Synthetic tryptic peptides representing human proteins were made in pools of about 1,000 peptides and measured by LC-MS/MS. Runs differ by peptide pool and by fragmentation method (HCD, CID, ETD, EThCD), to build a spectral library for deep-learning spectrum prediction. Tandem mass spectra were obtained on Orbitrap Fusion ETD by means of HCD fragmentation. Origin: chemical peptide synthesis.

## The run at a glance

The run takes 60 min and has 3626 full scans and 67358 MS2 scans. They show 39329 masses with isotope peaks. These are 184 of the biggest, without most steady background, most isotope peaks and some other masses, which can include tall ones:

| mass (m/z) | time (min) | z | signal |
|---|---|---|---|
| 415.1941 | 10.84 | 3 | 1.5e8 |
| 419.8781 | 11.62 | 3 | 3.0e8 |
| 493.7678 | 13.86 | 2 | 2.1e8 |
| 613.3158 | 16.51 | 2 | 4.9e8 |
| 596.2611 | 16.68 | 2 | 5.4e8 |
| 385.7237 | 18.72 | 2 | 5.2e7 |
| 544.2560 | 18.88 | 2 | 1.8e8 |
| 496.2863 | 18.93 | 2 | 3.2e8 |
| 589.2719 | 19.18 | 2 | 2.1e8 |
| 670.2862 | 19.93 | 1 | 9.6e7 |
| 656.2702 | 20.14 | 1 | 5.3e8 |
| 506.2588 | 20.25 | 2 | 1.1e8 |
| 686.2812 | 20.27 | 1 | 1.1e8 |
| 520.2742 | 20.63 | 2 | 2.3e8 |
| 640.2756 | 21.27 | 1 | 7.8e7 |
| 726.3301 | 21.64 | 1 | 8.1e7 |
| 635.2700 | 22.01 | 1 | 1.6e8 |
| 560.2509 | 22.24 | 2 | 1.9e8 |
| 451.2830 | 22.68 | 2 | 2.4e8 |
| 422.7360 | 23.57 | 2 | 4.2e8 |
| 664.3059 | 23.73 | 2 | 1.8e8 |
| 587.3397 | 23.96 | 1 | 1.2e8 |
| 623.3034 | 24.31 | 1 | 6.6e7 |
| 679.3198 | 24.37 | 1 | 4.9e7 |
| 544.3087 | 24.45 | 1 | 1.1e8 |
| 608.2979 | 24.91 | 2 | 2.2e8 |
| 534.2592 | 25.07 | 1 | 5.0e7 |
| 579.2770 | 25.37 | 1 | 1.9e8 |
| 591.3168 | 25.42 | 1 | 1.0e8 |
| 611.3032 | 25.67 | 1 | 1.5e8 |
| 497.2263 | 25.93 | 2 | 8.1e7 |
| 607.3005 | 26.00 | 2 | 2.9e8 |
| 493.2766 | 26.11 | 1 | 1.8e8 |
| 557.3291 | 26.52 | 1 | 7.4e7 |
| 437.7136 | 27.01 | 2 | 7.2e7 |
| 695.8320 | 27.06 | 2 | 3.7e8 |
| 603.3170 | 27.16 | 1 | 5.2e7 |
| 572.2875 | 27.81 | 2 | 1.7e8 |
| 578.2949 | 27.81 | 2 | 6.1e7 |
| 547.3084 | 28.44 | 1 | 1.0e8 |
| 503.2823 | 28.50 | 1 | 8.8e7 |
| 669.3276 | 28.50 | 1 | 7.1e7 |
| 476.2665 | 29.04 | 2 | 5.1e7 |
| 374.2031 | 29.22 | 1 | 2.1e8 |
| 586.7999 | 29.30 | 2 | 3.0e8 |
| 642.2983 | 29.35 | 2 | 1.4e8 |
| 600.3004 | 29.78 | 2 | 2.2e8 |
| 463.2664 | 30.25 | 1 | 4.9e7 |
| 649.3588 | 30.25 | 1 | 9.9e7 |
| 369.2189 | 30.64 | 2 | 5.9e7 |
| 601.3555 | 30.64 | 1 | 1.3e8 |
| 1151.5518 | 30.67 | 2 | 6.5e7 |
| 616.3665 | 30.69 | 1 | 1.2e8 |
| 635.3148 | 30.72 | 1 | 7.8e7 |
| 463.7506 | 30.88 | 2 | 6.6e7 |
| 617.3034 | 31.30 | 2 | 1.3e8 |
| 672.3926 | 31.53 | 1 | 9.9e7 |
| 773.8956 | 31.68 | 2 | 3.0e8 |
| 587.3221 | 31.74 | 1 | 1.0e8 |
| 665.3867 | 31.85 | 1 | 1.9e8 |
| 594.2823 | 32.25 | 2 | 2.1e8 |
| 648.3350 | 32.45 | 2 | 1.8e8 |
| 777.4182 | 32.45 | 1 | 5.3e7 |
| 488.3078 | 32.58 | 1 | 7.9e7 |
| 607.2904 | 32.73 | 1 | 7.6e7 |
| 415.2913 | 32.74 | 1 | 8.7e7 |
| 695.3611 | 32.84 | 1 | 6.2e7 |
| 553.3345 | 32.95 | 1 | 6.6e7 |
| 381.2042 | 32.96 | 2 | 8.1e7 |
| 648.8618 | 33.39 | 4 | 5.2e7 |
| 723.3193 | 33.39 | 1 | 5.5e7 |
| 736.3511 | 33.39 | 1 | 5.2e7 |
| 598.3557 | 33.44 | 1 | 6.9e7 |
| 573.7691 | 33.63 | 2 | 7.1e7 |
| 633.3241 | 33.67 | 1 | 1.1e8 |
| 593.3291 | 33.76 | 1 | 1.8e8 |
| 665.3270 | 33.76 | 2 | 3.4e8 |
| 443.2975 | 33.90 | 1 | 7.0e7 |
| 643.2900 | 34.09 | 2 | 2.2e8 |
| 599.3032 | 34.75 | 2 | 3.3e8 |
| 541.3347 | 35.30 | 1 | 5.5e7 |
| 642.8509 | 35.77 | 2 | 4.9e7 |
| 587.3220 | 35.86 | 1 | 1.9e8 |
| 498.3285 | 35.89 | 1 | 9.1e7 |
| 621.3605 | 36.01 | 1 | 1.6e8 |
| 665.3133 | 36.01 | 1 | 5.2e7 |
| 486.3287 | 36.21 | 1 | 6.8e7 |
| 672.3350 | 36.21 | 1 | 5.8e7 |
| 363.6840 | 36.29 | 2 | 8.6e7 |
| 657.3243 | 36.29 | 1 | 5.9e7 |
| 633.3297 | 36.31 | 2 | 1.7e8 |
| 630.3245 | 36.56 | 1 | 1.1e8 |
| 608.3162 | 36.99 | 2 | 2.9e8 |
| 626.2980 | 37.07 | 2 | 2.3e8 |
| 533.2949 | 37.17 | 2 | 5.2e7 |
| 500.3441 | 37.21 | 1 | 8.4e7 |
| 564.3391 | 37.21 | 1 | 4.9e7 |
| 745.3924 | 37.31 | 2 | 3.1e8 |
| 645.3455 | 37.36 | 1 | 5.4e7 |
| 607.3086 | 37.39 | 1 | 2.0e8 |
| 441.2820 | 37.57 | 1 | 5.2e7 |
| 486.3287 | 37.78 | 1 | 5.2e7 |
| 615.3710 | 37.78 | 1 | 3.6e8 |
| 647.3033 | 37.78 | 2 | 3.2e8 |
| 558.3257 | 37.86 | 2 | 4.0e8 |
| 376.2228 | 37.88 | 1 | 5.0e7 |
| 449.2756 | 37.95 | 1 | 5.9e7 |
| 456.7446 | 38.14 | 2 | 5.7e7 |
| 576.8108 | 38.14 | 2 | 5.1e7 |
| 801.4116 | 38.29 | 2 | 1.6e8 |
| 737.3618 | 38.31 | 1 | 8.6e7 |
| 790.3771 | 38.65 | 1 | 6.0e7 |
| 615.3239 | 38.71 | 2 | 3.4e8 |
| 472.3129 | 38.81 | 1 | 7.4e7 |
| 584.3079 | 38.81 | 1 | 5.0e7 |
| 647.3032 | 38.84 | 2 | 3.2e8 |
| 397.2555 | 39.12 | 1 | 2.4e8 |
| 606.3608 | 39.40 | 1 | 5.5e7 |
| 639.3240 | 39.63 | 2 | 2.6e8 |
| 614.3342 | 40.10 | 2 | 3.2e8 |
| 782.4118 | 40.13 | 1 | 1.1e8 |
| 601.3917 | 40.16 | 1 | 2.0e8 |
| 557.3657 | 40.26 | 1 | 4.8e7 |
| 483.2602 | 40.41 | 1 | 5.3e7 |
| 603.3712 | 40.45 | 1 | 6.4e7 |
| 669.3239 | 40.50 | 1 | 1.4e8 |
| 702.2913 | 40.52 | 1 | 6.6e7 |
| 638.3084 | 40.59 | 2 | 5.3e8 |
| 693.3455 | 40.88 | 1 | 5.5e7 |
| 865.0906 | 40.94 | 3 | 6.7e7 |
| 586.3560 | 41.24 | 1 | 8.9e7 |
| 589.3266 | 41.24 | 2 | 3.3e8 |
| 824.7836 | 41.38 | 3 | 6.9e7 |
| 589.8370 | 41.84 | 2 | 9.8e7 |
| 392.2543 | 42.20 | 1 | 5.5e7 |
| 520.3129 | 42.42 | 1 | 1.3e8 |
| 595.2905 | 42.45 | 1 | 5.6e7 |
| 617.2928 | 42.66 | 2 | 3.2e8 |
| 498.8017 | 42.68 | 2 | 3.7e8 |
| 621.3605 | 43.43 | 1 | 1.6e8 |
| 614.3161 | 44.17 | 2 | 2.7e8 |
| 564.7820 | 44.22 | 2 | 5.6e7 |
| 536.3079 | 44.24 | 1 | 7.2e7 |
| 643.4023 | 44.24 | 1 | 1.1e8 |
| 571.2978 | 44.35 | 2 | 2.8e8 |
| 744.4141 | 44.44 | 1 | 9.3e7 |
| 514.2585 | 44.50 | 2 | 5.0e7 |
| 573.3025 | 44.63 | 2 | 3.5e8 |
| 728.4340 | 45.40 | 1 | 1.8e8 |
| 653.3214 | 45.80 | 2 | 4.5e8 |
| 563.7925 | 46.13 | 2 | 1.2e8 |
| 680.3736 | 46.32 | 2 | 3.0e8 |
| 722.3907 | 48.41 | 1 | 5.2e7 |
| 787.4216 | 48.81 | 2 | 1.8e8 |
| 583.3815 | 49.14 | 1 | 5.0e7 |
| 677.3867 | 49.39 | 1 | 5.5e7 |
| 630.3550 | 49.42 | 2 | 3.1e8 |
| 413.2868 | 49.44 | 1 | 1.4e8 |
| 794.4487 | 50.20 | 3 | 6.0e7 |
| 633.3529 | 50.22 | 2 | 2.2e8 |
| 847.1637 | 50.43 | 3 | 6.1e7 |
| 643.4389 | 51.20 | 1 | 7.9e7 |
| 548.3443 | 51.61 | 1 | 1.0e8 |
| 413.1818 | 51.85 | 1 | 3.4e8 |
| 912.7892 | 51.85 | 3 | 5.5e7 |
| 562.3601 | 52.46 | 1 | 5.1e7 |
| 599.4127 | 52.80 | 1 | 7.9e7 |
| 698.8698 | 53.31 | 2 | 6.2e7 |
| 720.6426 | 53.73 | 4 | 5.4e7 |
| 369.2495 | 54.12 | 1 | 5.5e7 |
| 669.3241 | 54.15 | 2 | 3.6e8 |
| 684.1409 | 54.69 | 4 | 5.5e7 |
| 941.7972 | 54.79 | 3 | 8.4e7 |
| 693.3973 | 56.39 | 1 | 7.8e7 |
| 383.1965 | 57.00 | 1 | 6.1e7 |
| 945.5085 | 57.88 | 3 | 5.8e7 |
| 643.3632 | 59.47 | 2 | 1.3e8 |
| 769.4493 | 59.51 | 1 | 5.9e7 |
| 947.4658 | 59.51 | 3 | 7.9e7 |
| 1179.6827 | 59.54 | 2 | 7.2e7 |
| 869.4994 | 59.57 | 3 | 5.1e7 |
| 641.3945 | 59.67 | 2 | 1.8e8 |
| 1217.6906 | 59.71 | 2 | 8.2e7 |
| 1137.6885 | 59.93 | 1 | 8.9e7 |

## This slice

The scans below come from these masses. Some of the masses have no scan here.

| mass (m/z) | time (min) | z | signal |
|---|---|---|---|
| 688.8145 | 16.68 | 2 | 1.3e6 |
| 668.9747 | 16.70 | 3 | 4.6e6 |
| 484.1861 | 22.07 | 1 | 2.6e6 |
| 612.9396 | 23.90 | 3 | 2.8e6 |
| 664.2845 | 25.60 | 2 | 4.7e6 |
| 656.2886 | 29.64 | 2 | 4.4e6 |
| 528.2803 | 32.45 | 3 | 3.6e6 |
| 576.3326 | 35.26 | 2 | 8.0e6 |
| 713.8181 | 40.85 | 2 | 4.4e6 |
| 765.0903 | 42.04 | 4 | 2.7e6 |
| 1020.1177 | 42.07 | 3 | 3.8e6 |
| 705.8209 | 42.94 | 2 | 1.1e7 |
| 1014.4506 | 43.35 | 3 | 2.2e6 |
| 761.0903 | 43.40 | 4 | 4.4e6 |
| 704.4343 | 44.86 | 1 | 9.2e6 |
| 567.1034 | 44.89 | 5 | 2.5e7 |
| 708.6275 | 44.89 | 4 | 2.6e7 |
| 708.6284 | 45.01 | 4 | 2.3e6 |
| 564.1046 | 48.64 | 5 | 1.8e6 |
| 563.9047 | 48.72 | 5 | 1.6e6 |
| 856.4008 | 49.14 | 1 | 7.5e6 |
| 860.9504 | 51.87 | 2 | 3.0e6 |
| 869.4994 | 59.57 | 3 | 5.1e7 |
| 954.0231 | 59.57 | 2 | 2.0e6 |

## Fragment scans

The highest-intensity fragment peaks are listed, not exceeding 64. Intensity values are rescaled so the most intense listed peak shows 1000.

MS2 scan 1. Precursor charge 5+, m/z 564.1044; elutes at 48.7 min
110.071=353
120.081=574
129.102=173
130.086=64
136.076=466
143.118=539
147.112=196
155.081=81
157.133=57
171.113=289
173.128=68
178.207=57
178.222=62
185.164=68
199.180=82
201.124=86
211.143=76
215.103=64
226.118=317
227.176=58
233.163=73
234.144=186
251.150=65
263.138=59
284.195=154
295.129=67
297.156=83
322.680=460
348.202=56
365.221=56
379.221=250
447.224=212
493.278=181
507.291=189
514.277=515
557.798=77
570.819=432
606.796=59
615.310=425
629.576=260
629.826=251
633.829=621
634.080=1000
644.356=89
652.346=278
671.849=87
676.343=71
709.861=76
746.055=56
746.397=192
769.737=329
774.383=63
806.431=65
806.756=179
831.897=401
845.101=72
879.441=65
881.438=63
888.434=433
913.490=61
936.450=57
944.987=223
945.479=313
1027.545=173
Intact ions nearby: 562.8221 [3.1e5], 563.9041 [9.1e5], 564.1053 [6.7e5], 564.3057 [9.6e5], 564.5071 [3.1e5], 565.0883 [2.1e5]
Annotated peaks: 147.112 [y1 +K], 234.144 [y2 +S], 1027.545 [y9], 514.277 [y9(2+)], 570.819 [y10(2+) +L], 652.346 [y11(2+) +Y], 709.861 [y12(2+) +D], 774.383 [y13(2+) +E], 831.897 [y14(2+) +D], 888.434 [y15(2+) +L], 944.987 [y16(2+) +L], 746.055 [y19(3+) +PLH], 769.737 [y20(3+) +A], 171.113 [b2 +GI], 284.195 [b3 +I], 129.102 [y1-H2O], 130.086 [y1-NH3], 879.441 [y15-H2O(2+)], 143.118 [a2], 173.128 [internal LS-CO], 199.180 [internal II-CO], 201.124 [internal LS], 211.143 [internal IP], 226.118 [internal PQ], 227.176 [internal II], 251.150 [internal LH], 297.156 [internal PQA], 348.202 [internal PLH], 507.291 [internal PQAPL], 644.356 [internal PQAPLH], 110.071 [H immonium], 136.076 [Y immonium], 746.397 [y19(3+)+i], 945.479 [y16(2+)+i]
Assignment: GIIPQAPLHLLDEDYLGQARHMLSK isolated at M+1
Certainty: secure

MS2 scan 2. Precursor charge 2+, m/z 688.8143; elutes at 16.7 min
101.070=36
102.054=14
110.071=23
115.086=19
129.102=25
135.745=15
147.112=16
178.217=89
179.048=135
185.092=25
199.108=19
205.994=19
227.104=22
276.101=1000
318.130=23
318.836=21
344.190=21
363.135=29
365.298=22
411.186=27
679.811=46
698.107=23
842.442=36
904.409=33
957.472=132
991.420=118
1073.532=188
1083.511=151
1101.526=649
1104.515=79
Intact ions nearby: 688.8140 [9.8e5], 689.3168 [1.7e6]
Annotated peaks: 179.048 [y1 +C(+57.02)], 276.101 [y2 +P], 363.135 [y3 +S], 904.409 [y9], 991.420 [y10 +S], 1104.515 [y11 +L], 842.442 [b9], 957.472 [b10 +D], 1101.526 [b12 +GS], 1083.511 [b12-H2O], 1073.532 [a12], 679.811 [precursor-H2O(2+)], 185.092 [internal SP], 101.070 [Q immonium]
Assignment: GSQLSARAADGSPC(+57.02)
Certainty: secure

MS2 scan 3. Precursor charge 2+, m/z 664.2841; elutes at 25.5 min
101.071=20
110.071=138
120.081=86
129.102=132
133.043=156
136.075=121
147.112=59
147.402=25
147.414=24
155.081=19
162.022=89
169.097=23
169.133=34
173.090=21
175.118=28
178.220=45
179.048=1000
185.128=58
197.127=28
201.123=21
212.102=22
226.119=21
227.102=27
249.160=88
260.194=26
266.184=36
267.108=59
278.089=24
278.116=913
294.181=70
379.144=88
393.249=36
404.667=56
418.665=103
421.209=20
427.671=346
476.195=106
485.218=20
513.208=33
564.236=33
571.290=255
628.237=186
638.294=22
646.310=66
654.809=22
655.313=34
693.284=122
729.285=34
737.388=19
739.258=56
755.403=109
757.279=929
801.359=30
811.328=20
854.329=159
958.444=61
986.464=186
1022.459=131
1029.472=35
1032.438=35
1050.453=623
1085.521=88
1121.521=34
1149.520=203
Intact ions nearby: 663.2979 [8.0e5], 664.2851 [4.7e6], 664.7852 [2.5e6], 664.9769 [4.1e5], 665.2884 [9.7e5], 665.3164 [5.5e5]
Annotated peaks: 179.048 [y1 +C(+57.02)], 278.116 [y2 +V], 571.290 [y5 +PPV], 267.108 [b2 +HE], 513.208 [b4 +M(+15.99)V], 628.237 [b5 +D], 757.279 [b6 +E], 379.144 [b6(2+)], 854.329 [b7 +P], 427.671 [b7(2+)], 476.195 [b8(2+) +P], 1050.453 [b9 +V], 1149.520 [b10 +V], 564.236 [b5-CH4SO], 693.284 [b6-CH4SO], 418.665 [b7-H2O(2+)], 986.464 [b9-CH4SO], 1032.438 [b9-H2O], 1085.521 [b10-CH4SO], 485.218 [a4], 729.285 [a6], 1022.459 [a9], 1121.521 [a10], 169.133 [internal PV-CO], 197.127 [internal PV], 227.102 [internal EP], 294.181 [internal PPV], 393.249 [internal PPVV], 110.071 [H immonium], 133.043 [C(cam) immonium]
Assignment: HEM(+15.99)VDEPPVVC(+57.02)
Certainty: secure

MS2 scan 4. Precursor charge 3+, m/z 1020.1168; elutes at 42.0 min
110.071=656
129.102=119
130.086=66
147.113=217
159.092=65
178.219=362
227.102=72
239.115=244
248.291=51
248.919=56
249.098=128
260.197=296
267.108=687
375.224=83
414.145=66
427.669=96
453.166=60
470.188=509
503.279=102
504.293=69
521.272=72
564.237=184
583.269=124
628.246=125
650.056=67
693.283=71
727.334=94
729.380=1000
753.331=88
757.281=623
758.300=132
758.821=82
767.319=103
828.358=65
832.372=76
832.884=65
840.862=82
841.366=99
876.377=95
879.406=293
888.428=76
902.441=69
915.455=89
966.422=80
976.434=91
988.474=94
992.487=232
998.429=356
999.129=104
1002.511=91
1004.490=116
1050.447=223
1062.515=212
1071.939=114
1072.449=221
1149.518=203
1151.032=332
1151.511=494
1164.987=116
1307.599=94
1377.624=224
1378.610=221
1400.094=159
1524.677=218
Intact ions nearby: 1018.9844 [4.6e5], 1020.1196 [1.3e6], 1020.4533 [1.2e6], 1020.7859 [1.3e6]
Annotated peaks: 147.113 [y1 +K], 260.197 [y2 +I], 375.224 [y3 +D], 503.279 [y4 +Q], 729.380 [y6 +PE], 915.455 [y7 +W], 1062.515 [y8 +F], 1377.624 [y11 +AED], 1524.677 [y12 +F], 1151.032 [y19(2+)], 267.108 [b2 +HE], 414.145 [b3 +M(+15.99)], 628.246 [b5 +VD], 757.281 [b6 +E], 427.669 [b7(2+) +P], 1050.447 [b9 +PV], 1149.518 [b10 +V], 767.319 [b13(2+) +C(+57.02)SH], 840.862 [b14(2+) +F], 876.377 [b15(2+) +A], 998.429 [b17(2+) +ED], 1071.939 [b18(2+) +F], 1164.987 [b19(2+) +W], 129.102 [y1-H2O], 130.086 [y1-NH3], 249.098 [b2-H2O], 564.237 [b5-CH4SO], 693.283 [b6-CH4SO], 239.115 [a2], 227.102 [internal EP], 470.188 [internal PEQD], 583.269 [internal PEQDI], 110.071 [H immonium], 159.092 [W immonium], 841.366 [b14(2+)+i], 1072.449 [b18(2+)+i], 1378.610 [y11+i]
Assignment: HEM(+15.99)VDEPPVVC(+57.02)SHFAEDFWPEQDIK isolated at M+1
Certainty: probable

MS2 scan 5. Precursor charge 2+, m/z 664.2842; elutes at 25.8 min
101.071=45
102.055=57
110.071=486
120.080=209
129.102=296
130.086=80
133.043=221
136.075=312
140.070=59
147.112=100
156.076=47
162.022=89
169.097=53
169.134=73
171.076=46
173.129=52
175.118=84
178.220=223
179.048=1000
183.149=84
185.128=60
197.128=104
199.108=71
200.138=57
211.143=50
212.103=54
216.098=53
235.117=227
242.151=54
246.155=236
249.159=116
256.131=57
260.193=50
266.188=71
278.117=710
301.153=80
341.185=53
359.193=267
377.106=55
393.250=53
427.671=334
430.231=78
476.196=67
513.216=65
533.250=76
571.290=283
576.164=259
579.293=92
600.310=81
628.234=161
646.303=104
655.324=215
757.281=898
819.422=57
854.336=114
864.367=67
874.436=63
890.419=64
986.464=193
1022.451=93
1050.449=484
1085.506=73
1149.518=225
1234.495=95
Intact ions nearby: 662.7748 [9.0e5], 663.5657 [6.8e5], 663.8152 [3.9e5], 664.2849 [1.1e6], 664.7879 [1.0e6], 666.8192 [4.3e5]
Same precursor as scan 3 and at about the same time. Recurring here: scan 3's b7, b7(2+), b8(2+), b9, b10, y1, y2 and y5.
Annotated peaks: 179.048 [y1 +C(+57.02)], 278.117 [y2 +V], 571.290 [y5 +PPV], 513.216 [b4], 628.234 [b5 +D], 757.281 [b6 +E], 854.336 [b7 +P], 427.671 [b7(2+)], 476.196 [b8(2+) +P], 1050.449 [b9 +V], 1149.518 [b10 +V], 986.464 [b9-CH4SO], 1022.451 [a9], 169.134 [internal PV-CO], 197.128 [internal PV], 393.250 [internal PPVV], 102.055 [E immonium], 110.071 [H immonium], 133.043 [C(cam) immonium]
Assignment: HEM(+15.99)VDEPPVVC(+57.02)
Certainty: secure

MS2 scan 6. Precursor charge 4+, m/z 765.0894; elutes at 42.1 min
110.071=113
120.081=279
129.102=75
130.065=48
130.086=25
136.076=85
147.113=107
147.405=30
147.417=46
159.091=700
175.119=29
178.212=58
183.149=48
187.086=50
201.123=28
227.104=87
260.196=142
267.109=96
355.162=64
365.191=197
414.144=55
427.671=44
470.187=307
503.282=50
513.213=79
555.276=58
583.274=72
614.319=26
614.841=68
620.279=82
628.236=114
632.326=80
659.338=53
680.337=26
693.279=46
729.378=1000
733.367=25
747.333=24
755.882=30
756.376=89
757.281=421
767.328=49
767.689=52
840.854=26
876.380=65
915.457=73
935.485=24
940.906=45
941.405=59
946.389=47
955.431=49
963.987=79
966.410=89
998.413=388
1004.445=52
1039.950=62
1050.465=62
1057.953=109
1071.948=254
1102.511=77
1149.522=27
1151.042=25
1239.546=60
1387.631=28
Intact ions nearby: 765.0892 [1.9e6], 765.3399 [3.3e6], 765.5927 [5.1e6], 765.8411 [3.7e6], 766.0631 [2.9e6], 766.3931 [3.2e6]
Relative to scan 5, this peptide measures about 1729.77 Da heavier. The peaks in common include that scan's b4, b5, b6, b7(2+), b9 and b10.
Annotated peaks: 147.113 [y1 +K], 260.196 [y2 +I], 503.282 [y4 +QD], 632.326 [y5 +E], 729.378 [y6 +P], 365.191 [y6(2+)], 915.457 [y7 +W], 1004.445 [y16(2+)], 1102.511 [y18(2+) +PV], 1151.042 [y19(2+) +P], 767.689 [y19(3+)], 267.109 [b2 +HE], 414.144 [b3 +M(+15.99)], 513.213 [b4 +V], 628.236 [b5 +D], 757.281 [b6 +E], 427.671 [b7(2+) +P], 1050.465 [b9 +PV], 1149.522 [b10 +V], 767.328 [b13(2+) +C(+57.02)SH], 840.854 [b14(2+) +F], 876.380 [b15(2+) +A], 940.906 [b16(2+) +E], 998.413 [b17(2+) +D], 1071.948 [b18(2+) +F], 129.102 [y1-H2O], 130.086 [y1-NH3], 614.319 [y5-H2O], 693.279 [b6-CH4SO], 227.104 [internal EP], 355.162 [internal PEQ], 470.187 [internal PEQD], 583.274 [internal PEQDI], 110.071 [H immonium], 120.081 [F immonium], 159.091 [W immonium], 941.405 [b16(2+)+i]
Assignment: HEM(+15.99)VDEPPVVC(+57.02)SHFAEDFWPEQDIK
Certainty: secure

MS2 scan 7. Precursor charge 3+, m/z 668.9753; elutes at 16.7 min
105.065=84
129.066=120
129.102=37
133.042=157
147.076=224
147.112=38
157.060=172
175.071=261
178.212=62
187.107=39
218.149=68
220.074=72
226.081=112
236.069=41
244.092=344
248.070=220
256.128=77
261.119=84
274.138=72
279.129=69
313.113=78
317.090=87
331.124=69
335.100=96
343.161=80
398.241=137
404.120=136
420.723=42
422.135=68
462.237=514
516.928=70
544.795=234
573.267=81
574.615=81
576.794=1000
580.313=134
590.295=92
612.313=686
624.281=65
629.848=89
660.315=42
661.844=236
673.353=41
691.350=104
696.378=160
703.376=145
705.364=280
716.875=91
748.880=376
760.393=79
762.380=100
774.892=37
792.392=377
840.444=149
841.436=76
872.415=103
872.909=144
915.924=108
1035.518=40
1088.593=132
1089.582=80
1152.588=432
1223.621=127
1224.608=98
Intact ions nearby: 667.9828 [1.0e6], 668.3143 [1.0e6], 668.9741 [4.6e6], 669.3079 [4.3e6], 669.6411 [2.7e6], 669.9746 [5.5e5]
Annotated peaks: 147.112 [y1 +K], 218.149 [y2 +A], 462.237 [y4 +PM(+15.99)], 590.295 [y5 +Q], 703.376 [y6 +L], 840.444 [y7 +H], 420.723 [y7(2+)], 1152.588 [y10 +PSQ], 576.794 [y10(2+)], 1223.621 [y11 +A], 612.313 [y11(2+)], 661.844 [y12(2+) +V], 705.364 [y13(2+) +S], 748.880 [y14(2+) +S], 792.392 [y15(2+) +S], 872.415 [y16(2+) +C(+57.02)], 915.924 [y17(2+) +S], 175.071 [b2 +SS], 422.135 [b4 +SC(+57.02)], 129.102 [y1-H2O], 398.241 [y4-CH4SO], 573.267 [y5-NH3], 1088.593 [y10-CH4SO], 544.795 [y10-CH4SO(2+)], 580.313 [y11-CH4SO(2+)], 629.848 [y12-CH4SO(2+)], 716.875 [y14-CH4SO(2+)], 760.393 [y15-CH4SO(2+)], 157.060 [b2-H2O], 244.092 [b3-H2O], 404.120 [b4-H2O], 147.076 [a2], 187.107 [internal SV], 220.074 [internal SC(+57.02)-CO], 248.070 [internal SC(+57.02)], 256.128 [internal APS], 274.138 [internal SSV], 317.090 [internal SSC(+57.02)-H2O], 335.100 [internal SSC(+57.02)], 691.350 [internal PSQHLQ], 133.042 [C(cam) immonium], 841.436 [y7+i], 872.909 [y16(2+)+i], 1089.582 [y10-CH4SO+i], 1224.608 [y11+i]
Assignment: SSSC(+57.02)SSSVAPSQHLQPM(+15.99)AK
Certainty: secure

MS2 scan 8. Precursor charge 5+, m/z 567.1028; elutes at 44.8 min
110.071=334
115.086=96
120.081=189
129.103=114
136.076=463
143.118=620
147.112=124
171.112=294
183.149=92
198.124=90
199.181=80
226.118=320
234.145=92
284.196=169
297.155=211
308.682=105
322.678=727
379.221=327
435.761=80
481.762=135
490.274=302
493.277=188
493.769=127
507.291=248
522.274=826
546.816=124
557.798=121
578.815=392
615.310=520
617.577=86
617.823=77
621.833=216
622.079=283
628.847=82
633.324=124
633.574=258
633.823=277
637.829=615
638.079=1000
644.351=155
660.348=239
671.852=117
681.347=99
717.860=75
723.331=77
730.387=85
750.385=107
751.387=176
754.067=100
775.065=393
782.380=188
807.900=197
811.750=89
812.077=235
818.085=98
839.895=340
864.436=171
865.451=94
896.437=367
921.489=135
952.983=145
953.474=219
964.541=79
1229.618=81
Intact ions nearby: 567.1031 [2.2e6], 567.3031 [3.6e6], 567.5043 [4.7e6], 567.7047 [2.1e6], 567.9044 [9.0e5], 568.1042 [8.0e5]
Annotated peaks: 147.112 [y1 +K], 234.145 [y2 +S], 522.274 [y9(2+)], 578.815 [y10(2+) +L], 660.348 [y11(2+) +Y], 717.860 [y12(2+) +D], 782.380 [y13(2+) +E], 839.895 [y14(2+) +D], 896.437 [y15(2+) +L], 952.983 [y16(2+) +L], 681.347 [y17(3+) +H], 751.387 [y19(3+) +PL], 775.065 [y20(3+) +A], 171.112 [b2 +GI], 284.196 [b3 +I], 129.103 [y1-H2O], 490.274 [y9-CH4SO(2+)], 546.816 [y10-CH4SO(2+)], 750.385 [y13-CH4SO(2+)], 807.900 [y14-CH4SO(2+)], 864.436 [y15-CH4SO(2+)], 143.118 [a2], 297.155 [internal PQA], 507.291 [internal PQAPL], 644.351 [internal PQAPLH], 110.071 [H immonium], 136.076 [Y immonium], 953.474 [y16(2+)+i]
Assignment: GIIPQAPLHLLDEDYLGQARHM(+15.99)LSK
Certainty: secure

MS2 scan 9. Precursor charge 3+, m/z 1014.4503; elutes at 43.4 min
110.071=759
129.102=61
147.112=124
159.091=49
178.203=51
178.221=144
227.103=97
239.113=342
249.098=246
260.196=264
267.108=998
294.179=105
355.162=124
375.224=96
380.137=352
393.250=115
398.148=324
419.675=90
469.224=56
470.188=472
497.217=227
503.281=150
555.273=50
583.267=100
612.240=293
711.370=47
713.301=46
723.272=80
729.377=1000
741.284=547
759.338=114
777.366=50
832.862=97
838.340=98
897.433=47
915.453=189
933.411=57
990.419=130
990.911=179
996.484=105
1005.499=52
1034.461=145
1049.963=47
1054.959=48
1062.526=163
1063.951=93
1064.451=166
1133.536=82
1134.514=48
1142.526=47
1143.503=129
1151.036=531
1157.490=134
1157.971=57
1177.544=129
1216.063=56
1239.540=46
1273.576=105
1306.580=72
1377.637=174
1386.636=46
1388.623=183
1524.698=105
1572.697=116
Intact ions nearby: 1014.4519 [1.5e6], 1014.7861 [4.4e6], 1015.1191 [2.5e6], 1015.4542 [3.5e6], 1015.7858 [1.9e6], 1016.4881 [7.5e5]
Relative to scan 6, the neutral mass is about 16.00 Da lighter. Recurring here: that scan's b2, y1, y2, y4, y6, y7 and y19(2+). Moved by the same mass, divided by the ion's charge: scan 6's b3 to 398.148, b4 to 497.217, b5 to 612.240, b6 to 741.284, b7(2+) to 419.675.
Annotated peaks: 147.112 [y1 +K], 260.196 [y2 +I], 375.224 [y3 +D], 503.281 [y4 +Q], 729.377 [y6 +PE], 915.453 [y7 +W], 1062.526 [y8 +F], 1177.544 [y9 +D], 1306.580 [y10 +E], 1377.637 [y11 +A], 1524.698 [y12 +F], 1151.036 [y19(2+)], 267.108 [b2 +HE], 398.148 [b3 +M], 497.217 [b4 +V], 612.240 [b5 +D], 741.284 [b6 +E], 838.340 [b7 +P], 419.675 [b7(2+)], 1034.461 [b9 +PV], 1133.536 [b10 +V], 832.862 [b14(2+)], 990.419 [b17(2+) +AED], 1063.951 [b18(2+) +F], 129.102 [y1-H2O], 711.370 [y6-H2O], 1142.526 [y19-NH3(2+)], 249.098 [b2-H2O], 380.137 [b3-H2O], 723.272 [b6-H2O], 239.113 [a2], 469.224 [a4], 713.301 [a6], 227.103 [internal EP], 294.179 [internal PPV], 355.162 [internal PEQ], 393.250 [internal PPVV], 470.188 [internal PEQD], 583.267 [internal PEQDI], 110.071 [H immonium], 159.091 [W immonium], 990.911 [b17(2+)+i], 1064.451 [b18(2+)+i]
Assignment: HEMVDEPPVVC(+57.02)SHFAEDFWPEQDIK
Certainty: secure

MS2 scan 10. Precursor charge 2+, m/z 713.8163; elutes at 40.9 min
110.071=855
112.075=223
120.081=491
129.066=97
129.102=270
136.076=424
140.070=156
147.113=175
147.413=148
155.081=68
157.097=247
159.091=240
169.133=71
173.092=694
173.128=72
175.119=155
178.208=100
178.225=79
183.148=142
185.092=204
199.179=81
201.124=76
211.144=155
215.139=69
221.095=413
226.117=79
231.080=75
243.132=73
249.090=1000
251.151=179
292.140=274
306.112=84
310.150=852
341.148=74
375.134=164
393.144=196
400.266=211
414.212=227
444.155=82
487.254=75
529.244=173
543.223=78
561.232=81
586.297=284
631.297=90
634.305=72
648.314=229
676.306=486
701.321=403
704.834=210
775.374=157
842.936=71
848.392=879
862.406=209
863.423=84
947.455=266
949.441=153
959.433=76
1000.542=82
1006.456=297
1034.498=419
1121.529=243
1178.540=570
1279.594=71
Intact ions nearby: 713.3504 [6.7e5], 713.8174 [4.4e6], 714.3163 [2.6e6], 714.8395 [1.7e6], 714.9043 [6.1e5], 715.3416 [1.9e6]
Annotated peaks: 173.092 [y2 +PG], 310.150 [y3 +H], 586.297 [y5 +YI], 701.321 [y6 +D], 848.392 [y7 +F], 947.455 [y8 +V], 1034.498 [y9 +S], 1121.529 [y10 +S], 1178.540 [y11 +G], 1279.594 [y12 +T], 249.090 [b2 +M(+15.99)T], 306.112 [b3 +G], 393.144 [b4 +S], 676.306 [b12(2+)], 155.081 [y2-H2O], 292.140 [y3-H2O], 631.297 [y12-H2O(2+)], 185.092 [b2-CH4SO], 231.080 [b2-H2O], 375.134 [b4-H2O], 561.232 [b6-H2O], 221.095 [a2], 251.151 [internal IH], 414.212 [internal YIH], 529.244 [internal DYIH], 110.071 [H immonium], 120.081 [F immonium], 136.076 [Y immonium]
Assignment: M(+15.99)TGSSVFDYIHPG
Certainty: secure

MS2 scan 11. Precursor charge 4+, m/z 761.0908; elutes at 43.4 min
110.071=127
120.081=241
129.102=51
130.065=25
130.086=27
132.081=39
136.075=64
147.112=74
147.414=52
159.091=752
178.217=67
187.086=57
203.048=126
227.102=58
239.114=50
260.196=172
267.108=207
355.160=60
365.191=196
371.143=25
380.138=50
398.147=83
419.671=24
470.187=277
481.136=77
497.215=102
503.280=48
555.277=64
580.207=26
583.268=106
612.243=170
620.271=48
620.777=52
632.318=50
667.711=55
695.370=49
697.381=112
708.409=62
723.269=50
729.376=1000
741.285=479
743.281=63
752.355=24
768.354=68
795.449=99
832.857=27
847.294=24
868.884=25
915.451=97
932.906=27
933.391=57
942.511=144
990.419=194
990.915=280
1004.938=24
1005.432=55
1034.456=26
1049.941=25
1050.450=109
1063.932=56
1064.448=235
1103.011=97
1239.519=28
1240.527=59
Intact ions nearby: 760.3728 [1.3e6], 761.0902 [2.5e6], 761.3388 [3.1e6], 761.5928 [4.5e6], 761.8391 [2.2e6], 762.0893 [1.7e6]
The same neutral mass as scan 9, in a different charge state and at about the same time. Shared peaks include that scan's b9, b14(2+), b17(2+), y1, y2, y4, y6 and y7.
Annotated peaks: 147.112 [y1 +K], 260.196 [y2 +I], 503.280 [y4 +QD], 632.318 [y5 +E], 729.376 [y6 +P], 365.191 [y6(2+)], 915.451 [y7 +W], 267.108 [b2 +HE], 398.147 [b3 +M], 497.215 [b4 +V], 612.243 [b5 +D], 741.285 [b6 +E], 371.143 [b6(2+)], 419.671 [b7(2+) +P], 1034.456 [b9 +PV], 832.857 [b14(2+)], 932.906 [b16(2+) +AE], 990.419 [b17(2+) +D], 129.102 [y1-H2O], 130.086 [y1-NH3], 380.138 [b3-H2O], 723.269 [b6-H2O], 239.114 [a2], 227.102 [internal EP], 355.160 [internal PEQ], 470.187 [internal PEQD], 583.268 [internal PEQDI], 110.071 [H immonium], 120.081 [F immonium], 159.091 [W immonium], 990.915 [b17(2+)+i]
Assignment: HEMVDEPPVVC(+57.02)SHFAEDFWPEQDIK
Certainty: secure

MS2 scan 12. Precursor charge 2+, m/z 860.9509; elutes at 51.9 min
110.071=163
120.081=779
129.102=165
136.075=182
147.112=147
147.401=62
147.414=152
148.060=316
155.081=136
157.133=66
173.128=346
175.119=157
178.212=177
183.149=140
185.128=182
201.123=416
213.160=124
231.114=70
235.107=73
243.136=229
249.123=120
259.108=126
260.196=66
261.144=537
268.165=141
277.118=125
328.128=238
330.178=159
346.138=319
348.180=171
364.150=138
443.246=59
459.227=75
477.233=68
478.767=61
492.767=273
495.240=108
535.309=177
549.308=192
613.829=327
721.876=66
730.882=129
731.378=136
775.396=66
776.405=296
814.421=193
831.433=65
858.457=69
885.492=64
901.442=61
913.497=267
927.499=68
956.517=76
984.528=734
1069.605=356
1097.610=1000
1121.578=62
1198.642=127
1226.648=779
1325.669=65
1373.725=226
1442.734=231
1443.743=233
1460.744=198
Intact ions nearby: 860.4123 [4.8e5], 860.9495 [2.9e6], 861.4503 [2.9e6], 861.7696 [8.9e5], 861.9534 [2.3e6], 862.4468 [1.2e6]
Annotated peaks: 148.060 [y1 +E], 261.144 [y2 +L], 348.180 [y3 +S], 495.240 [y4 +F], 1325.669 [y11], 155.081 [b2 +GP], 268.165 [b3 +L], 814.421 [b7], 913.497 [b8 +V], 984.528 [b9 +A], 492.767 [b9(2+)], 1097.610 [b10 +I], 549.308 [b10(2+)], 1226.648 [b11 +E], 613.829 [b11(2+)], 1373.725 [b12 +F], 1460.744 [b13 +S], 730.882 [b13(2+)], 243.136 [y2-H2O], 477.233 [y4-H2O], 775.396 [y13-NH3(2+)], 1442.734 [b13-H2O], 1443.743 [b13-NH3], 721.876 [b13-H2O(2+)], 885.492 [a8], 1069.605 [a10], 1198.642 [a11], 157.133 [internal AI-CO], 173.128 [internal SL-CO], 185.128 [internal AI], 201.123 [internal SL], 235.107 [internal FS], 249.123 [internal EF-CO], 259.108 [internal EF-H2O], 277.118 [internal EF], 346.138 [internal EFS-H2O], 364.150 [internal EFS], 120.081 [F immonium], 731.378 [b13(2+)+i]
Assignment: GPLQFRDVAIEFSLE
Certainty: secure

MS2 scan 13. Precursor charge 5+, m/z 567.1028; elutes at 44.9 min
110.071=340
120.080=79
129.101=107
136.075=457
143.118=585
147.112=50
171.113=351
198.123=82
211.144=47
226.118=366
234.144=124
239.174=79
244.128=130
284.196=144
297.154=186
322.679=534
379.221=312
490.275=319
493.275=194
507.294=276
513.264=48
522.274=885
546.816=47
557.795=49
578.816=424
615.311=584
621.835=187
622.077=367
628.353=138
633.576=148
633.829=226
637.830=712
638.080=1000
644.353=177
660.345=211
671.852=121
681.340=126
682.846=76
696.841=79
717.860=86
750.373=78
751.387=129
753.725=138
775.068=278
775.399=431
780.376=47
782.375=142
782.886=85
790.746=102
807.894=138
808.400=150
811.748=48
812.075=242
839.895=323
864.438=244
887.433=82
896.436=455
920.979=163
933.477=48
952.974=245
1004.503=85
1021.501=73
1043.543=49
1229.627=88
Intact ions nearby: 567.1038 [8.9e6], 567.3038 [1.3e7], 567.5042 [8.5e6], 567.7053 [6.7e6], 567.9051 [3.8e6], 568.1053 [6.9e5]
Same precursor as scan 8 and at about the same time. Shared peaks include that scan's y12(2+), y13(2+), y14(2+), y15(2+), y16(2+), y17(3+), y19(3+) and y20(3+).
Annotated peaks: 147.112 [y1 +K], 234.144 [y2 +S], 1043.543 [y9], 522.274 [y9(2+)], 578.816 [y10(2+) +L], 660.345 [y11(2+) +Y], 717.860 [y12(2+) +D], 782.375 [y13(2+) +E], 839.895 [y14(2+) +D], 896.436 [y15(2+) +L], 952.974 [y16(2+) +L], 1021.501 [y17(2+) +H], 681.340 [y17(3+)], 751.387 [y19(3+) +PL], 775.068 [y20(3+) +A], 171.113 [b2 +GI], 284.196 [b3 +I], 129.101 [y1-H2O], 490.275 [y9-CH4SO(2+)], 513.264 [y9-H2O(2+)], 546.816 [y10-CH4SO(2+)], 628.353 [y11-CH4SO(2+)], 750.373 [y13-CH4SO(2+)], 807.894 [y14-CH4SO(2+)], 864.438 [y15-CH4SO(2+)], 887.433 [y15-H2O(2+)], 920.979 [y16-CH4SO(2+)], 143.118 [a2], 297.154 [internal PQA], 507.294 [internal PQAPL], 644.353 [internal PQAPLH], 110.071 [H immonium], 136.075 [Y immonium], 775.399 [y20(3+)+i], 782.886 [y13(2+)+i], 808.400 [y14-CH4SO(2+)+i]
Assignment: GIIPQAPLHLLDEDYLGQARHM(+15.99)LSK
Certainty: secure

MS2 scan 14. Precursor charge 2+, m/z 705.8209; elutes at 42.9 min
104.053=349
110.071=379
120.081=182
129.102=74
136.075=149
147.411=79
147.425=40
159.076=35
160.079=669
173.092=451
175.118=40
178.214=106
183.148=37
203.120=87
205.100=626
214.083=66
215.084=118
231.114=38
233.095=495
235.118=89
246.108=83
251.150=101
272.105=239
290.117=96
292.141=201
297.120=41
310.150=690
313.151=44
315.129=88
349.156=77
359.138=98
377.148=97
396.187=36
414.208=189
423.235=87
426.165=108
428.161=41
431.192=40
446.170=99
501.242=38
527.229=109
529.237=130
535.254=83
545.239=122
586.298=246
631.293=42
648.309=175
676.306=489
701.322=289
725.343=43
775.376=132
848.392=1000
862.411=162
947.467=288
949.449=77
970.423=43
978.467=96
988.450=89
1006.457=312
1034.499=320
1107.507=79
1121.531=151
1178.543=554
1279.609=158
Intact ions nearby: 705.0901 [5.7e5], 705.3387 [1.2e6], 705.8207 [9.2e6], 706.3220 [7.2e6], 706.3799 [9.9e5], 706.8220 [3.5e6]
Against scan 10, this peptide measures about 15.99 Da lighter. Shared peaks include that scan's y3, y5, y6, y7, y8, y9, y10 and y11. Moved by the same mass: that scan's b2 to 233.095, b3 to 290.117, b4 to 377.148.
Annotated peaks: 173.092 [y2 +PG], 310.150 [y3 +H], 423.235 [y4 +I], 586.298 [y5 +Y], 701.322 [y6 +D], 848.392 [y7 +F], 947.467 [y8 +V], 1034.499 [y9 +S], 1121.531 [y10 +S], 1178.543 [y11 +G], 233.095 [b2 +MT], 290.117 [b3 +G], 377.148 [b4 +S], 292.141 [y3-H2O], 631.293 [y12-H2O(2+)], 215.084 [b2-H2O], 272.105 [b3-H2O], 359.138 [b4-H2O], 446.170 [b5-H2O], 545.239 [b6-H2O], 205.100 [a2], 349.156 [a4], 159.076 [internal TG], 235.118 [internal HP], 246.108 [internal TGS], 251.150 [internal IH], 414.208 [internal YIH], 426.165 [internal FDY], 529.237 [internal DYIH], 104.053 [M immonium], 110.071 [H immonium], 120.081 [F immonium], 136.075 [Y immonium]
Assignment: MTGSSVFDYIHPG
Certainty: secure

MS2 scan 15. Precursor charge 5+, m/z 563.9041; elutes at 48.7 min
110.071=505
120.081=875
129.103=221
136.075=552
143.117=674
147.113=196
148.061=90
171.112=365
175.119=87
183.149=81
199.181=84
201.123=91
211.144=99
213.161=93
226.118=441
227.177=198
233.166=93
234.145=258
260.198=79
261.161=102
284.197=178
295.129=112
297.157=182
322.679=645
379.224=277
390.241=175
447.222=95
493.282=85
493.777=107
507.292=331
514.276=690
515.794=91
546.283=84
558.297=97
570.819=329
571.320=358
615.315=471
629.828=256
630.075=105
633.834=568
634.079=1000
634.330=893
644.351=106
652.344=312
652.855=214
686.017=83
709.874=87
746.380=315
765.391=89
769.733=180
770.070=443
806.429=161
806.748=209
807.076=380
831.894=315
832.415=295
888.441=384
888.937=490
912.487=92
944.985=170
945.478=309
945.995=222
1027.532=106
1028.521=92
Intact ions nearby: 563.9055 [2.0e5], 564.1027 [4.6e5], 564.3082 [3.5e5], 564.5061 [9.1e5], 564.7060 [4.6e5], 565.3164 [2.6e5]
Relative to scan 8, this peptide measures about 15.99 Da lighter. Shared peaks include that scan's b2, b3, y1 and y2. Moved by the same mass, divided by the ion's charge: that scan's y9(2+) to 514.276, y10(2+) to 570.819, y11(2+) to 652.344, y12(2+) to 709.874, y14(2+) to 831.894.
Annotated peaks: 147.113 [y1 +K], 234.145 [y2 +S], 615.315 [y5 +HML], 1027.532 [y9], 514.276 [y9(2+)], 570.819 [y10(2+) +L], 652.344 [y11(2+) +Y], 709.874 [y12(2+) +D], 831.894 [y14(2+) +DE], 888.441 [y15(2+) +L], 944.985 [y16(2+) +L], 769.733 [y20(3+)], 171.112 [b2 +GI], 284.197 [b3 +I], 129.103 [y1-H2O], 765.391 [y13-H2O(2+)], 143.117 [a2], 297.157 [internal PQA], 507.292 [internal PQAPL], 644.351 [internal PQAPLH], 110.071 [H immonium], 136.075 [Y immonium], 571.320 [y10(2+)+i], 652.855 [y11(2+)+i], 770.070 [y20(3+)+i], 888.937 [y15(2+)+i], 945.478 [y16(2+)+i], 945.995 [y16(2+)+2i], 1028.521 [y9+i]
Assignment: GIIPQAPLHLLDEDYLGQARHMLSK
Certainty: secure

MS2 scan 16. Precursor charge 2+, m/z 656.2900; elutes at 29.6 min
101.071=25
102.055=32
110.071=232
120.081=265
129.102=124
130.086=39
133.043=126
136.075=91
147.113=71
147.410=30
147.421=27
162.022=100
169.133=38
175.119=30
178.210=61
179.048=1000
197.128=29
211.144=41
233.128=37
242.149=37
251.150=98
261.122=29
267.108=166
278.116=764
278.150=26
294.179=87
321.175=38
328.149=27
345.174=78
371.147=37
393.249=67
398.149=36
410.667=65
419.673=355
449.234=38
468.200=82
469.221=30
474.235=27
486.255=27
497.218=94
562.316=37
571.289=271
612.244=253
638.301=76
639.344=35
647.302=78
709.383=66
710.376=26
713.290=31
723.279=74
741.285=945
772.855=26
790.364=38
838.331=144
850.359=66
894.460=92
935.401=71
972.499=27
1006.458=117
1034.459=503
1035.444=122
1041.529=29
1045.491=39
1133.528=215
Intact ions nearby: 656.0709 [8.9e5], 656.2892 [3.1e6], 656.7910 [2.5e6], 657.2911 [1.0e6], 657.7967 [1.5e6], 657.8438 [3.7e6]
Relative to scan 3, the neutral mass is about 15.99 Da lighter. Recurring here: that scan's b2, y1, y2 and y5. Moved by the same mass, divided by the ion's charge: that scan's b4 to 497.218, b5 to 612.244, b6 to 741.285, b6(2+) to 371.147, b7 to 838.331.
Annotated peaks: 179.048 [y1 +C(+57.02)], 278.116 [y2 +V], 474.235 [y4 +PV], 571.289 [y5 +P], 267.108 [b2 +HE], 398.149 [b3 +M], 497.218 [b4 +V], 612.244 [b5 +D], 741.285 [b6 +E], 371.147 [b6(2+)], 838.331 [b7 +P], 419.673 [b7(2+)], 468.200 [b8(2+) +P], 1034.459 [b9 +V], 1133.528 [b10 +V], 723.279 [b6-H2O], 410.667 [b7-H2O(2+)], 469.221 [a4], 713.290 [a6], 1006.458 [a9], 169.133 [internal PV-CO], 197.128 [internal PV], 294.179 [internal PPV], 393.249 [internal PPVV], 102.055 [E immonium], 110.071 [H immonium], 133.043 [C(cam) immonium]
Assignment: HEMVDEPPVVC(+57.02)
Certainty: secure

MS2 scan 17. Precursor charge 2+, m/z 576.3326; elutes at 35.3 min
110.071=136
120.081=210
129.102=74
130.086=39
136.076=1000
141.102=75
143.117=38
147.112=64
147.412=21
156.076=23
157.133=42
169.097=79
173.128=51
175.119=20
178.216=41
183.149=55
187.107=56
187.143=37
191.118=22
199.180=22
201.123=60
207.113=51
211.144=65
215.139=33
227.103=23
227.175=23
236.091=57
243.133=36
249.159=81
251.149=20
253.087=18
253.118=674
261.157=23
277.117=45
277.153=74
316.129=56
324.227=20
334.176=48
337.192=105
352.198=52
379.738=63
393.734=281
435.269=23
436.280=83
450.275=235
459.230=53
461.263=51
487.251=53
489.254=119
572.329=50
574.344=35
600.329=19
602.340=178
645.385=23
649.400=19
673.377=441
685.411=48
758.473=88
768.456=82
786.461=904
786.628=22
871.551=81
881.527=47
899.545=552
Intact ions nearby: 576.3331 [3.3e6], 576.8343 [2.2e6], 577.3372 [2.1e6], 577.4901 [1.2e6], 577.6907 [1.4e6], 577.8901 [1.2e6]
Annotated peaks: 253.118 [y2 +YA], 215.139 [b2 +TL], 352.198 [b3 +H], 489.254 [b4 +H], 602.340 [b5 +L], 673.377 [b6 +A], 337.192 [b6(2+)], 786.461 [b7 +L], 393.734 [b7(2+)], 899.545 [b8 +I], 450.275 [b8(2+)], 768.456 [b7-H2O], 881.527 [b8-H2O], 187.143 [a2], 461.263 [a4], 574.344 [a5], 645.385 [a6], 758.473 [a7], 871.551 [a8], 199.180 [internal LI-CO], 227.175 [internal LI], 249.159 [internal IY-CO], 251.149 [internal LH], 277.153 [internal IY], 435.269 [internal HLAL], 110.071 [H immonium], 136.076 [Y immonium]
Assignment: TLHHLALIYA
Certainty: secure

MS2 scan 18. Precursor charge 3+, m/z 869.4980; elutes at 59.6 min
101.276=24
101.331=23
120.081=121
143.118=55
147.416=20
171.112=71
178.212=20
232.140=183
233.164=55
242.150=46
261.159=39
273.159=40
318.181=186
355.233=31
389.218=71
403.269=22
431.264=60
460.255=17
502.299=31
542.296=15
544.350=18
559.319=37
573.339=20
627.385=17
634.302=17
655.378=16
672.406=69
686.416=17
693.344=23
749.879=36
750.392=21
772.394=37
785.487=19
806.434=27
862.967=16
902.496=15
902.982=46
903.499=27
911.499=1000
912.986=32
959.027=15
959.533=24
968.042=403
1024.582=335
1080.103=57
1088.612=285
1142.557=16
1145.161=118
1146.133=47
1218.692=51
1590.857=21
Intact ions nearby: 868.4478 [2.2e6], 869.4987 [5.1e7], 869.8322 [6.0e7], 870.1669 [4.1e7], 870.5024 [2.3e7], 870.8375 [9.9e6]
Annotated peaks: 232.140 [y2 +GR], 460.255 [y4 +LD], 772.394 [y8], 1142.557 [y12], 693.344 [y14(2+) +SR], 749.879 [y15(2+) +L], 806.434 [y16(2+) +L], 862.967 [y17(2+) +L], 911.499 [y18(2+) +P], 968.042 [y19(2+) +L], 1024.582 [y20(2+) +L], 1088.612 [y21(2+) +Q], 1145.161 [y22(2+) +L], 1218.692 [y23(2+) +F], 171.112 [b2 +AV], 318.181 [b3 +F], 431.264 [b4 +L], 559.319 [b5 +Q], 672.406 [b6 +L], 785.487 [b7 +L], 902.496 [y18-H2O(2+)], 902.982 [y18-NH3(2+)], 959.027 [y19-H2O(2+)], 959.533 [y19-NH3(2+)], 1080.103 [y21-NH3(2+)], 542.296 [b5-NH3], 655.378 [b6-NH3], 143.118 [a2], 403.269 [a4], 233.164 [internal FL-CO], 242.150 [internal LQ], 261.159 [internal FL], 355.233 [internal LQL], 389.218 [internal FLQ], 502.299 [internal FLQL], 120.081 [F immonium], 750.392 [y15(2+)+i]
Assignment: AVFLQLLPLLLSRAQGNPGASLDGR
Certainty: secure

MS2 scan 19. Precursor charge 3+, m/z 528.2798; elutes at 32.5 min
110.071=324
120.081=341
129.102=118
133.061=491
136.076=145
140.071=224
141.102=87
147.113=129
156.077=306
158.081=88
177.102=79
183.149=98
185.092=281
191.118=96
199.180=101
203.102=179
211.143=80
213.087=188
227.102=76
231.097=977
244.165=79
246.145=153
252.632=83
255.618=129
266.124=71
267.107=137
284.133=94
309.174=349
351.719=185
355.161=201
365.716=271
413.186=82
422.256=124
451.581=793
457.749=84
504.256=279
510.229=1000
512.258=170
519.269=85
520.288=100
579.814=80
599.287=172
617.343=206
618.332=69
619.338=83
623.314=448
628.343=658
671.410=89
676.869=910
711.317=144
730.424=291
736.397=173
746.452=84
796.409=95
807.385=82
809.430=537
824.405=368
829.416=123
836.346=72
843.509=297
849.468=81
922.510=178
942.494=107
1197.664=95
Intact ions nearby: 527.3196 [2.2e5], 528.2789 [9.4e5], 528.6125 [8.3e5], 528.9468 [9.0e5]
Annotated peaks: 156.077 [y1 +H], 284.133 [y2 +Q], 510.229 [y4 +PE], 255.618 [y4(2+)], 623.314 [y5 +L], 736.397 [y6 +I], 579.814 [y10(2+)], 628.343 [y11(2+) +P], 676.869 [y12(2+) +P], 451.581 [y12(3+)], 231.097 [b2 +ET], 266.124 [y2-H2O], 267.107 [y2-NH3], 520.288 [y9-H2O(2+)], 619.338 [y11-H2O(2+)], 213.087 [b2-H2O], 829.416 [b8-H2O], 942.494 [b9-H2O], 203.102 [a2], 183.149 [internal LP-CO], 211.143 [internal LP], 227.102 [internal PE], 355.161 [internal PEQ], 504.256 [internal PPTAH], 617.343 [internal PPTAHL], 110.071 [H immonium]
Assignment: ETPPTAHLILPEQH
Certainty: secure

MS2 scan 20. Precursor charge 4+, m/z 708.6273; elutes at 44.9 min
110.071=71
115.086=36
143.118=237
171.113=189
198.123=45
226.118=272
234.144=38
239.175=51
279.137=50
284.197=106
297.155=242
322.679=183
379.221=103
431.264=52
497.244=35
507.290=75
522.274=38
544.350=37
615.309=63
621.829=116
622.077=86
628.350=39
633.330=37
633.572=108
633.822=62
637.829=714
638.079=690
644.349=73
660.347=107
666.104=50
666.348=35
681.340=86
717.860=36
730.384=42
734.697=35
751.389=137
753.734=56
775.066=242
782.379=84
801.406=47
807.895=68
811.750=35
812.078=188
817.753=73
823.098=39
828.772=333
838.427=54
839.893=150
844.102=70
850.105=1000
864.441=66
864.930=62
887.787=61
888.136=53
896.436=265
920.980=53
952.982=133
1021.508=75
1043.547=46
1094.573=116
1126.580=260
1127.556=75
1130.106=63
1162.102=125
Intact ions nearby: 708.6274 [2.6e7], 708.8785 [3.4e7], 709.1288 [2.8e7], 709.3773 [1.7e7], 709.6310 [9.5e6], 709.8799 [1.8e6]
Same neutral mass as scan 8, in a different charge state and at about the same time. The peaks in common include that scan's y12(2+), y13(2+), y14(2+), y15(2+), y16(2+), y17(3+), y19(3+) and y20(3+).
Annotated peaks: 234.144 [y2 +SK], 1043.547 [y9], 522.274 [y9(2+)], 660.347 [y11(2+) +YL], 717.860 [y12(2+) +D], 782.379 [y13(2+) +E], 839.893 [y14(2+) +D], 896.436 [y15(2+) +L], 952.982 [y16(2+) +L], 1021.508 [y17(2+) +H], 681.340 [y17(3+)], 1126.580 [y19(2+) +PL], 751.389 [y19(3+)], 1162.102 [y20(2+) +A], 775.066 [y20(3+)], 817.753 [y21(3+) +Q], 850.105 [y22(3+) +P], 637.829 [y22(4+)], 887.787 [y23(3+) +I], 666.104 [y23(4+)], 171.113 [b2 +GI], 284.197 [b3 +I], 838.427 [b15(2+)], 628.350 [y11-CH4SO(2+)], 807.895 [y14-CH4SO(2+)], 864.441 [y15-CH4SO(2+)], 920.980 [y16-CH4SO(2+)], 1094.573 [y19-CH4SO(2+)], 1130.106 [y20-CH4SO(2+)], 143.118 [a2], 198.123 [internal PQ-CO], 226.118 [internal PQ], 297.155 [internal PQA], 507.290 [internal PQAPL], 644.349 [internal PQAPLH], 110.071 [H immonium], 638.079 [y22(4+)+i], 666.348 [y23(4+)+i], 864.930 [y15-CH4SO(2+)+i], 888.136 [y23(3+)+i]
Assignment: GIIPQAPLHLLDEDYLGQARHM(+15.99)LSK
Certainty: secure

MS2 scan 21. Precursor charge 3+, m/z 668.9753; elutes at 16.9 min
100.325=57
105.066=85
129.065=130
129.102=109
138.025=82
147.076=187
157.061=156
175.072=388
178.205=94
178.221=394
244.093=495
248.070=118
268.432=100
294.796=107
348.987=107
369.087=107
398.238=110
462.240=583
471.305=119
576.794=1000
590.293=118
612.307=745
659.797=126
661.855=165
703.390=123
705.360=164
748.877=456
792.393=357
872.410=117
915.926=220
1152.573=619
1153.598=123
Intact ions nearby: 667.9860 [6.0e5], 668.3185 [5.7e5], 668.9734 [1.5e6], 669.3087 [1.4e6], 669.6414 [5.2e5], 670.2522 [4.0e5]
The same precursor as scan 7 and at about the same time. Recurring here: scan 7's y10(2+), y11(2+), y12(2+), y13(2+), y14(2+), y15(2+), y16(2+) and y17(2+).
Annotated peaks: 462.240 [y4], 590.293 [y5 +Q], 703.390 [y6 +L], 1152.573 [y10], 576.794 [y10(2+)], 612.307 [y11(2+) +A], 661.855 [y12(2+) +V], 705.360 [y13(2+) +S], 748.877 [y14(2+) +S], 792.393 [y15(2+) +S], 872.410 [y16(2+) +C(+57.02)], 915.926 [y17(2+) +S], 175.072 [b2 +SS], 129.102 [y1-H2O], 398.238 [y4-CH4SO], 157.061 [b2-H2O], 244.093 [b3-H2O], 147.076 [a2], 248.070 [internal SC(+57.02)]
Assignment: SSSC(+57.02)SSSVAPSQHLQPM(+15.99)AK
Certainty: secure

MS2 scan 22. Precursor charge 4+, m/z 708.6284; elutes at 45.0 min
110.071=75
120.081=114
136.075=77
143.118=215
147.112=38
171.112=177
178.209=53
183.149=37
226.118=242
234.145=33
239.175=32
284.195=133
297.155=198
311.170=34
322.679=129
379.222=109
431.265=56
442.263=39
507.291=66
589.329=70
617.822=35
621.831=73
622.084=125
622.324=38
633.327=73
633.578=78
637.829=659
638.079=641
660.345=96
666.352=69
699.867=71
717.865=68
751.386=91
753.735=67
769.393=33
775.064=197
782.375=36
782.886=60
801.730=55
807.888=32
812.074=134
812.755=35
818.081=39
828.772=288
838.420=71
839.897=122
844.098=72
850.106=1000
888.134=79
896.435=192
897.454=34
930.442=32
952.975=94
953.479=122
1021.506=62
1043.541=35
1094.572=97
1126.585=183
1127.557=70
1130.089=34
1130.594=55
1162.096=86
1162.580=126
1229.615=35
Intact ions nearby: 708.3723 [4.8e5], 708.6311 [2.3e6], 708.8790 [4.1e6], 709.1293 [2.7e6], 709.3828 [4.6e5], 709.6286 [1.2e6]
Same precursor as scan 20 and at about the same time. Recurring here: scan 20's y16(2+), y17(2+), y19(2+), y19(3+), y20(2+), y20(3+), y22(3+) and y22(4+).
Annotated peaks: 147.112 [y1 +K], 234.145 [y2 +S], 1043.541 [y9], 660.345 [y11(2+) +YL], 717.865 [y12(2+) +D], 782.375 [y13(2+) +E], 839.897 [y14(2+) +D], 896.435 [y15(2+) +L], 952.975 [y16(2+) +L], 1021.506 [y17(2+) +H], 1126.585 [y19(2+) +PL], 751.386 [y19(3+)], 1162.096 [y20(2+) +A], 775.064 [y20(3+)], 850.106 [y22(3+) +PQ], 637.829 [y22(4+)], 171.112 [b2 +GI], 284.195 [b3 +I], 838.420 [b15(2+)], 807.888 [y14-CH4SO(2+)], 1094.572 [y19-CH4SO(2+)], 1130.089 [y20-CH4SO(2+)], 143.118 [a2], 226.118 [internal PQ], 297.155 [internal PQA], 507.291 [internal PQAPL], 110.071 [H immonium], 136.075 [Y immonium], 638.079 [y22(4+)+i], 782.886 [y13(2+)+i], 953.479 [y16(2+)+i], 1130.594 [y20-CH4SO(2+)+i], 1162.580 [y20(2+)+i]
Assignment: GIIPQAPLHLLDEDYLGQARHM(+15.99)LSK
Certainty: secure

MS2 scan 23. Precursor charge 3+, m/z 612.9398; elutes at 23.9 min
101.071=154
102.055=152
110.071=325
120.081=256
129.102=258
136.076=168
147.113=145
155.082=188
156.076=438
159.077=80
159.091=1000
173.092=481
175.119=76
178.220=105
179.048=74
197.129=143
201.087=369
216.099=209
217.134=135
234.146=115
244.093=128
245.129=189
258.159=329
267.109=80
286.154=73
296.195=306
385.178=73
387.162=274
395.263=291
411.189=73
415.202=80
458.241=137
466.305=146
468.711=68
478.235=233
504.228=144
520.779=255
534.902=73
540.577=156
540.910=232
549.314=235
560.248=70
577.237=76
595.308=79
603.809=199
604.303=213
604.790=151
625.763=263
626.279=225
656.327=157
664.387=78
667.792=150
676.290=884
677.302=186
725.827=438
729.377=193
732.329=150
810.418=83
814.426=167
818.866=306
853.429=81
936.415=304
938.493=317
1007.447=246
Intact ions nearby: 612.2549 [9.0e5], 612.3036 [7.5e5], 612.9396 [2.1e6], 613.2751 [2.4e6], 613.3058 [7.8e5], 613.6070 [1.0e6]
Annotated peaks: 156.076 [y1 +H], 732.329 [y6], 936.415 [y8 +GF], 468.711 [y8(2+)], 1007.447 [y9 +A], 504.228 [y9(2+)], 625.763 [y11(2+) +NE], 676.290 [y12(2+) +T], 725.827 [y13(2+) +V], 818.866 [y14(2+) +W], 201.087 [b2 +AE], 387.162 [b3 +W], 267.109 [y2-NH3], 560.248 [y10-NH3(2+)], 667.792 [y12-NH3(2+)], 173.092 [a2], 216.099 [internal TN], 244.093 [internal NE], 258.159 [internal WV-CO], 286.154 [internal WV], 415.202 [internal EWV], 101.071 [Q immonium], 102.055 [E immonium], 110.071 [H immonium], 120.081 [F immonium], 159.091 [W immonium]
Assignment: AEWVTNEAGFSHSHQH
Certainty: secure

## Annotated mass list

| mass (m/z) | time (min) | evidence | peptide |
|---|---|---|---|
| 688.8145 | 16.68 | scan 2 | GSQLSARAADGSPC(+57.02) |
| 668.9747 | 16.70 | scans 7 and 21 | SSSC(+57.02)SSSVAPSQHLQPM(+15.99)AK |
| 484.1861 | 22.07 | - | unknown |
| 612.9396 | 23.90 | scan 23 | AEWVTNEAGFSHSHQH |
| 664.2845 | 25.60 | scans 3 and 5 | HEM(+15.99)VDEPPVVC(+57.02) |
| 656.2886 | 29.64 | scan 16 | HEMVDEPPVVC(+57.02) |
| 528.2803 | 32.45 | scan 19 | ETPPTAHLILPEQH |
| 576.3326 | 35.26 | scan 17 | TLHHLALIYA |
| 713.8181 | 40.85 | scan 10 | M(+15.99)TGSSVFDYIHPG |
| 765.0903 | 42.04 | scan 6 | HEM(+15.99)VDEPPVVC(+57.02)SHFAEDFWPEQDIK |
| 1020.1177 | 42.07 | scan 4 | HEM(+15.99)VDEPPVVC(+57.02)SHFAEDFWPEQDIK isolated at M+1 |
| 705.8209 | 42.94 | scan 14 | MTGSSVFDYIHPG |
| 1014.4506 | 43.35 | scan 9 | HEMVDEPPVVC(+57.02)SHFAEDFWPEQDIK |
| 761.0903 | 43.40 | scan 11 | HEMVDEPPVVC(+57.02)SHFAEDFWPEQDIK |
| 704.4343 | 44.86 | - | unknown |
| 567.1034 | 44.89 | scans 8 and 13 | GIIPQAPLHLLDEDYLGQARHM(+15.99)LSK |
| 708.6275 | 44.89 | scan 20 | GIIPQAPLHLLDEDYLGQARHM(+15.99)LSK |
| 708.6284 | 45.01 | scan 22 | GIIPQAPLHLLDEDYLGQARHM(+15.99)LSK |
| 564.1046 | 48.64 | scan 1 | GIIPQAPLHLLDEDYLGQARHMLSK isolated at M+1 |
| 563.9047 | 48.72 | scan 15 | GIIPQAPLHLLDEDYLGQARHMLSK |
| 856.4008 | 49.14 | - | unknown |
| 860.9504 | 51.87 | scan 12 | GPLQFRDVAIEFSLE |
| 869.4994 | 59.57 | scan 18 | AVFLQLLPLLLSRAQGNPGASLDGR |
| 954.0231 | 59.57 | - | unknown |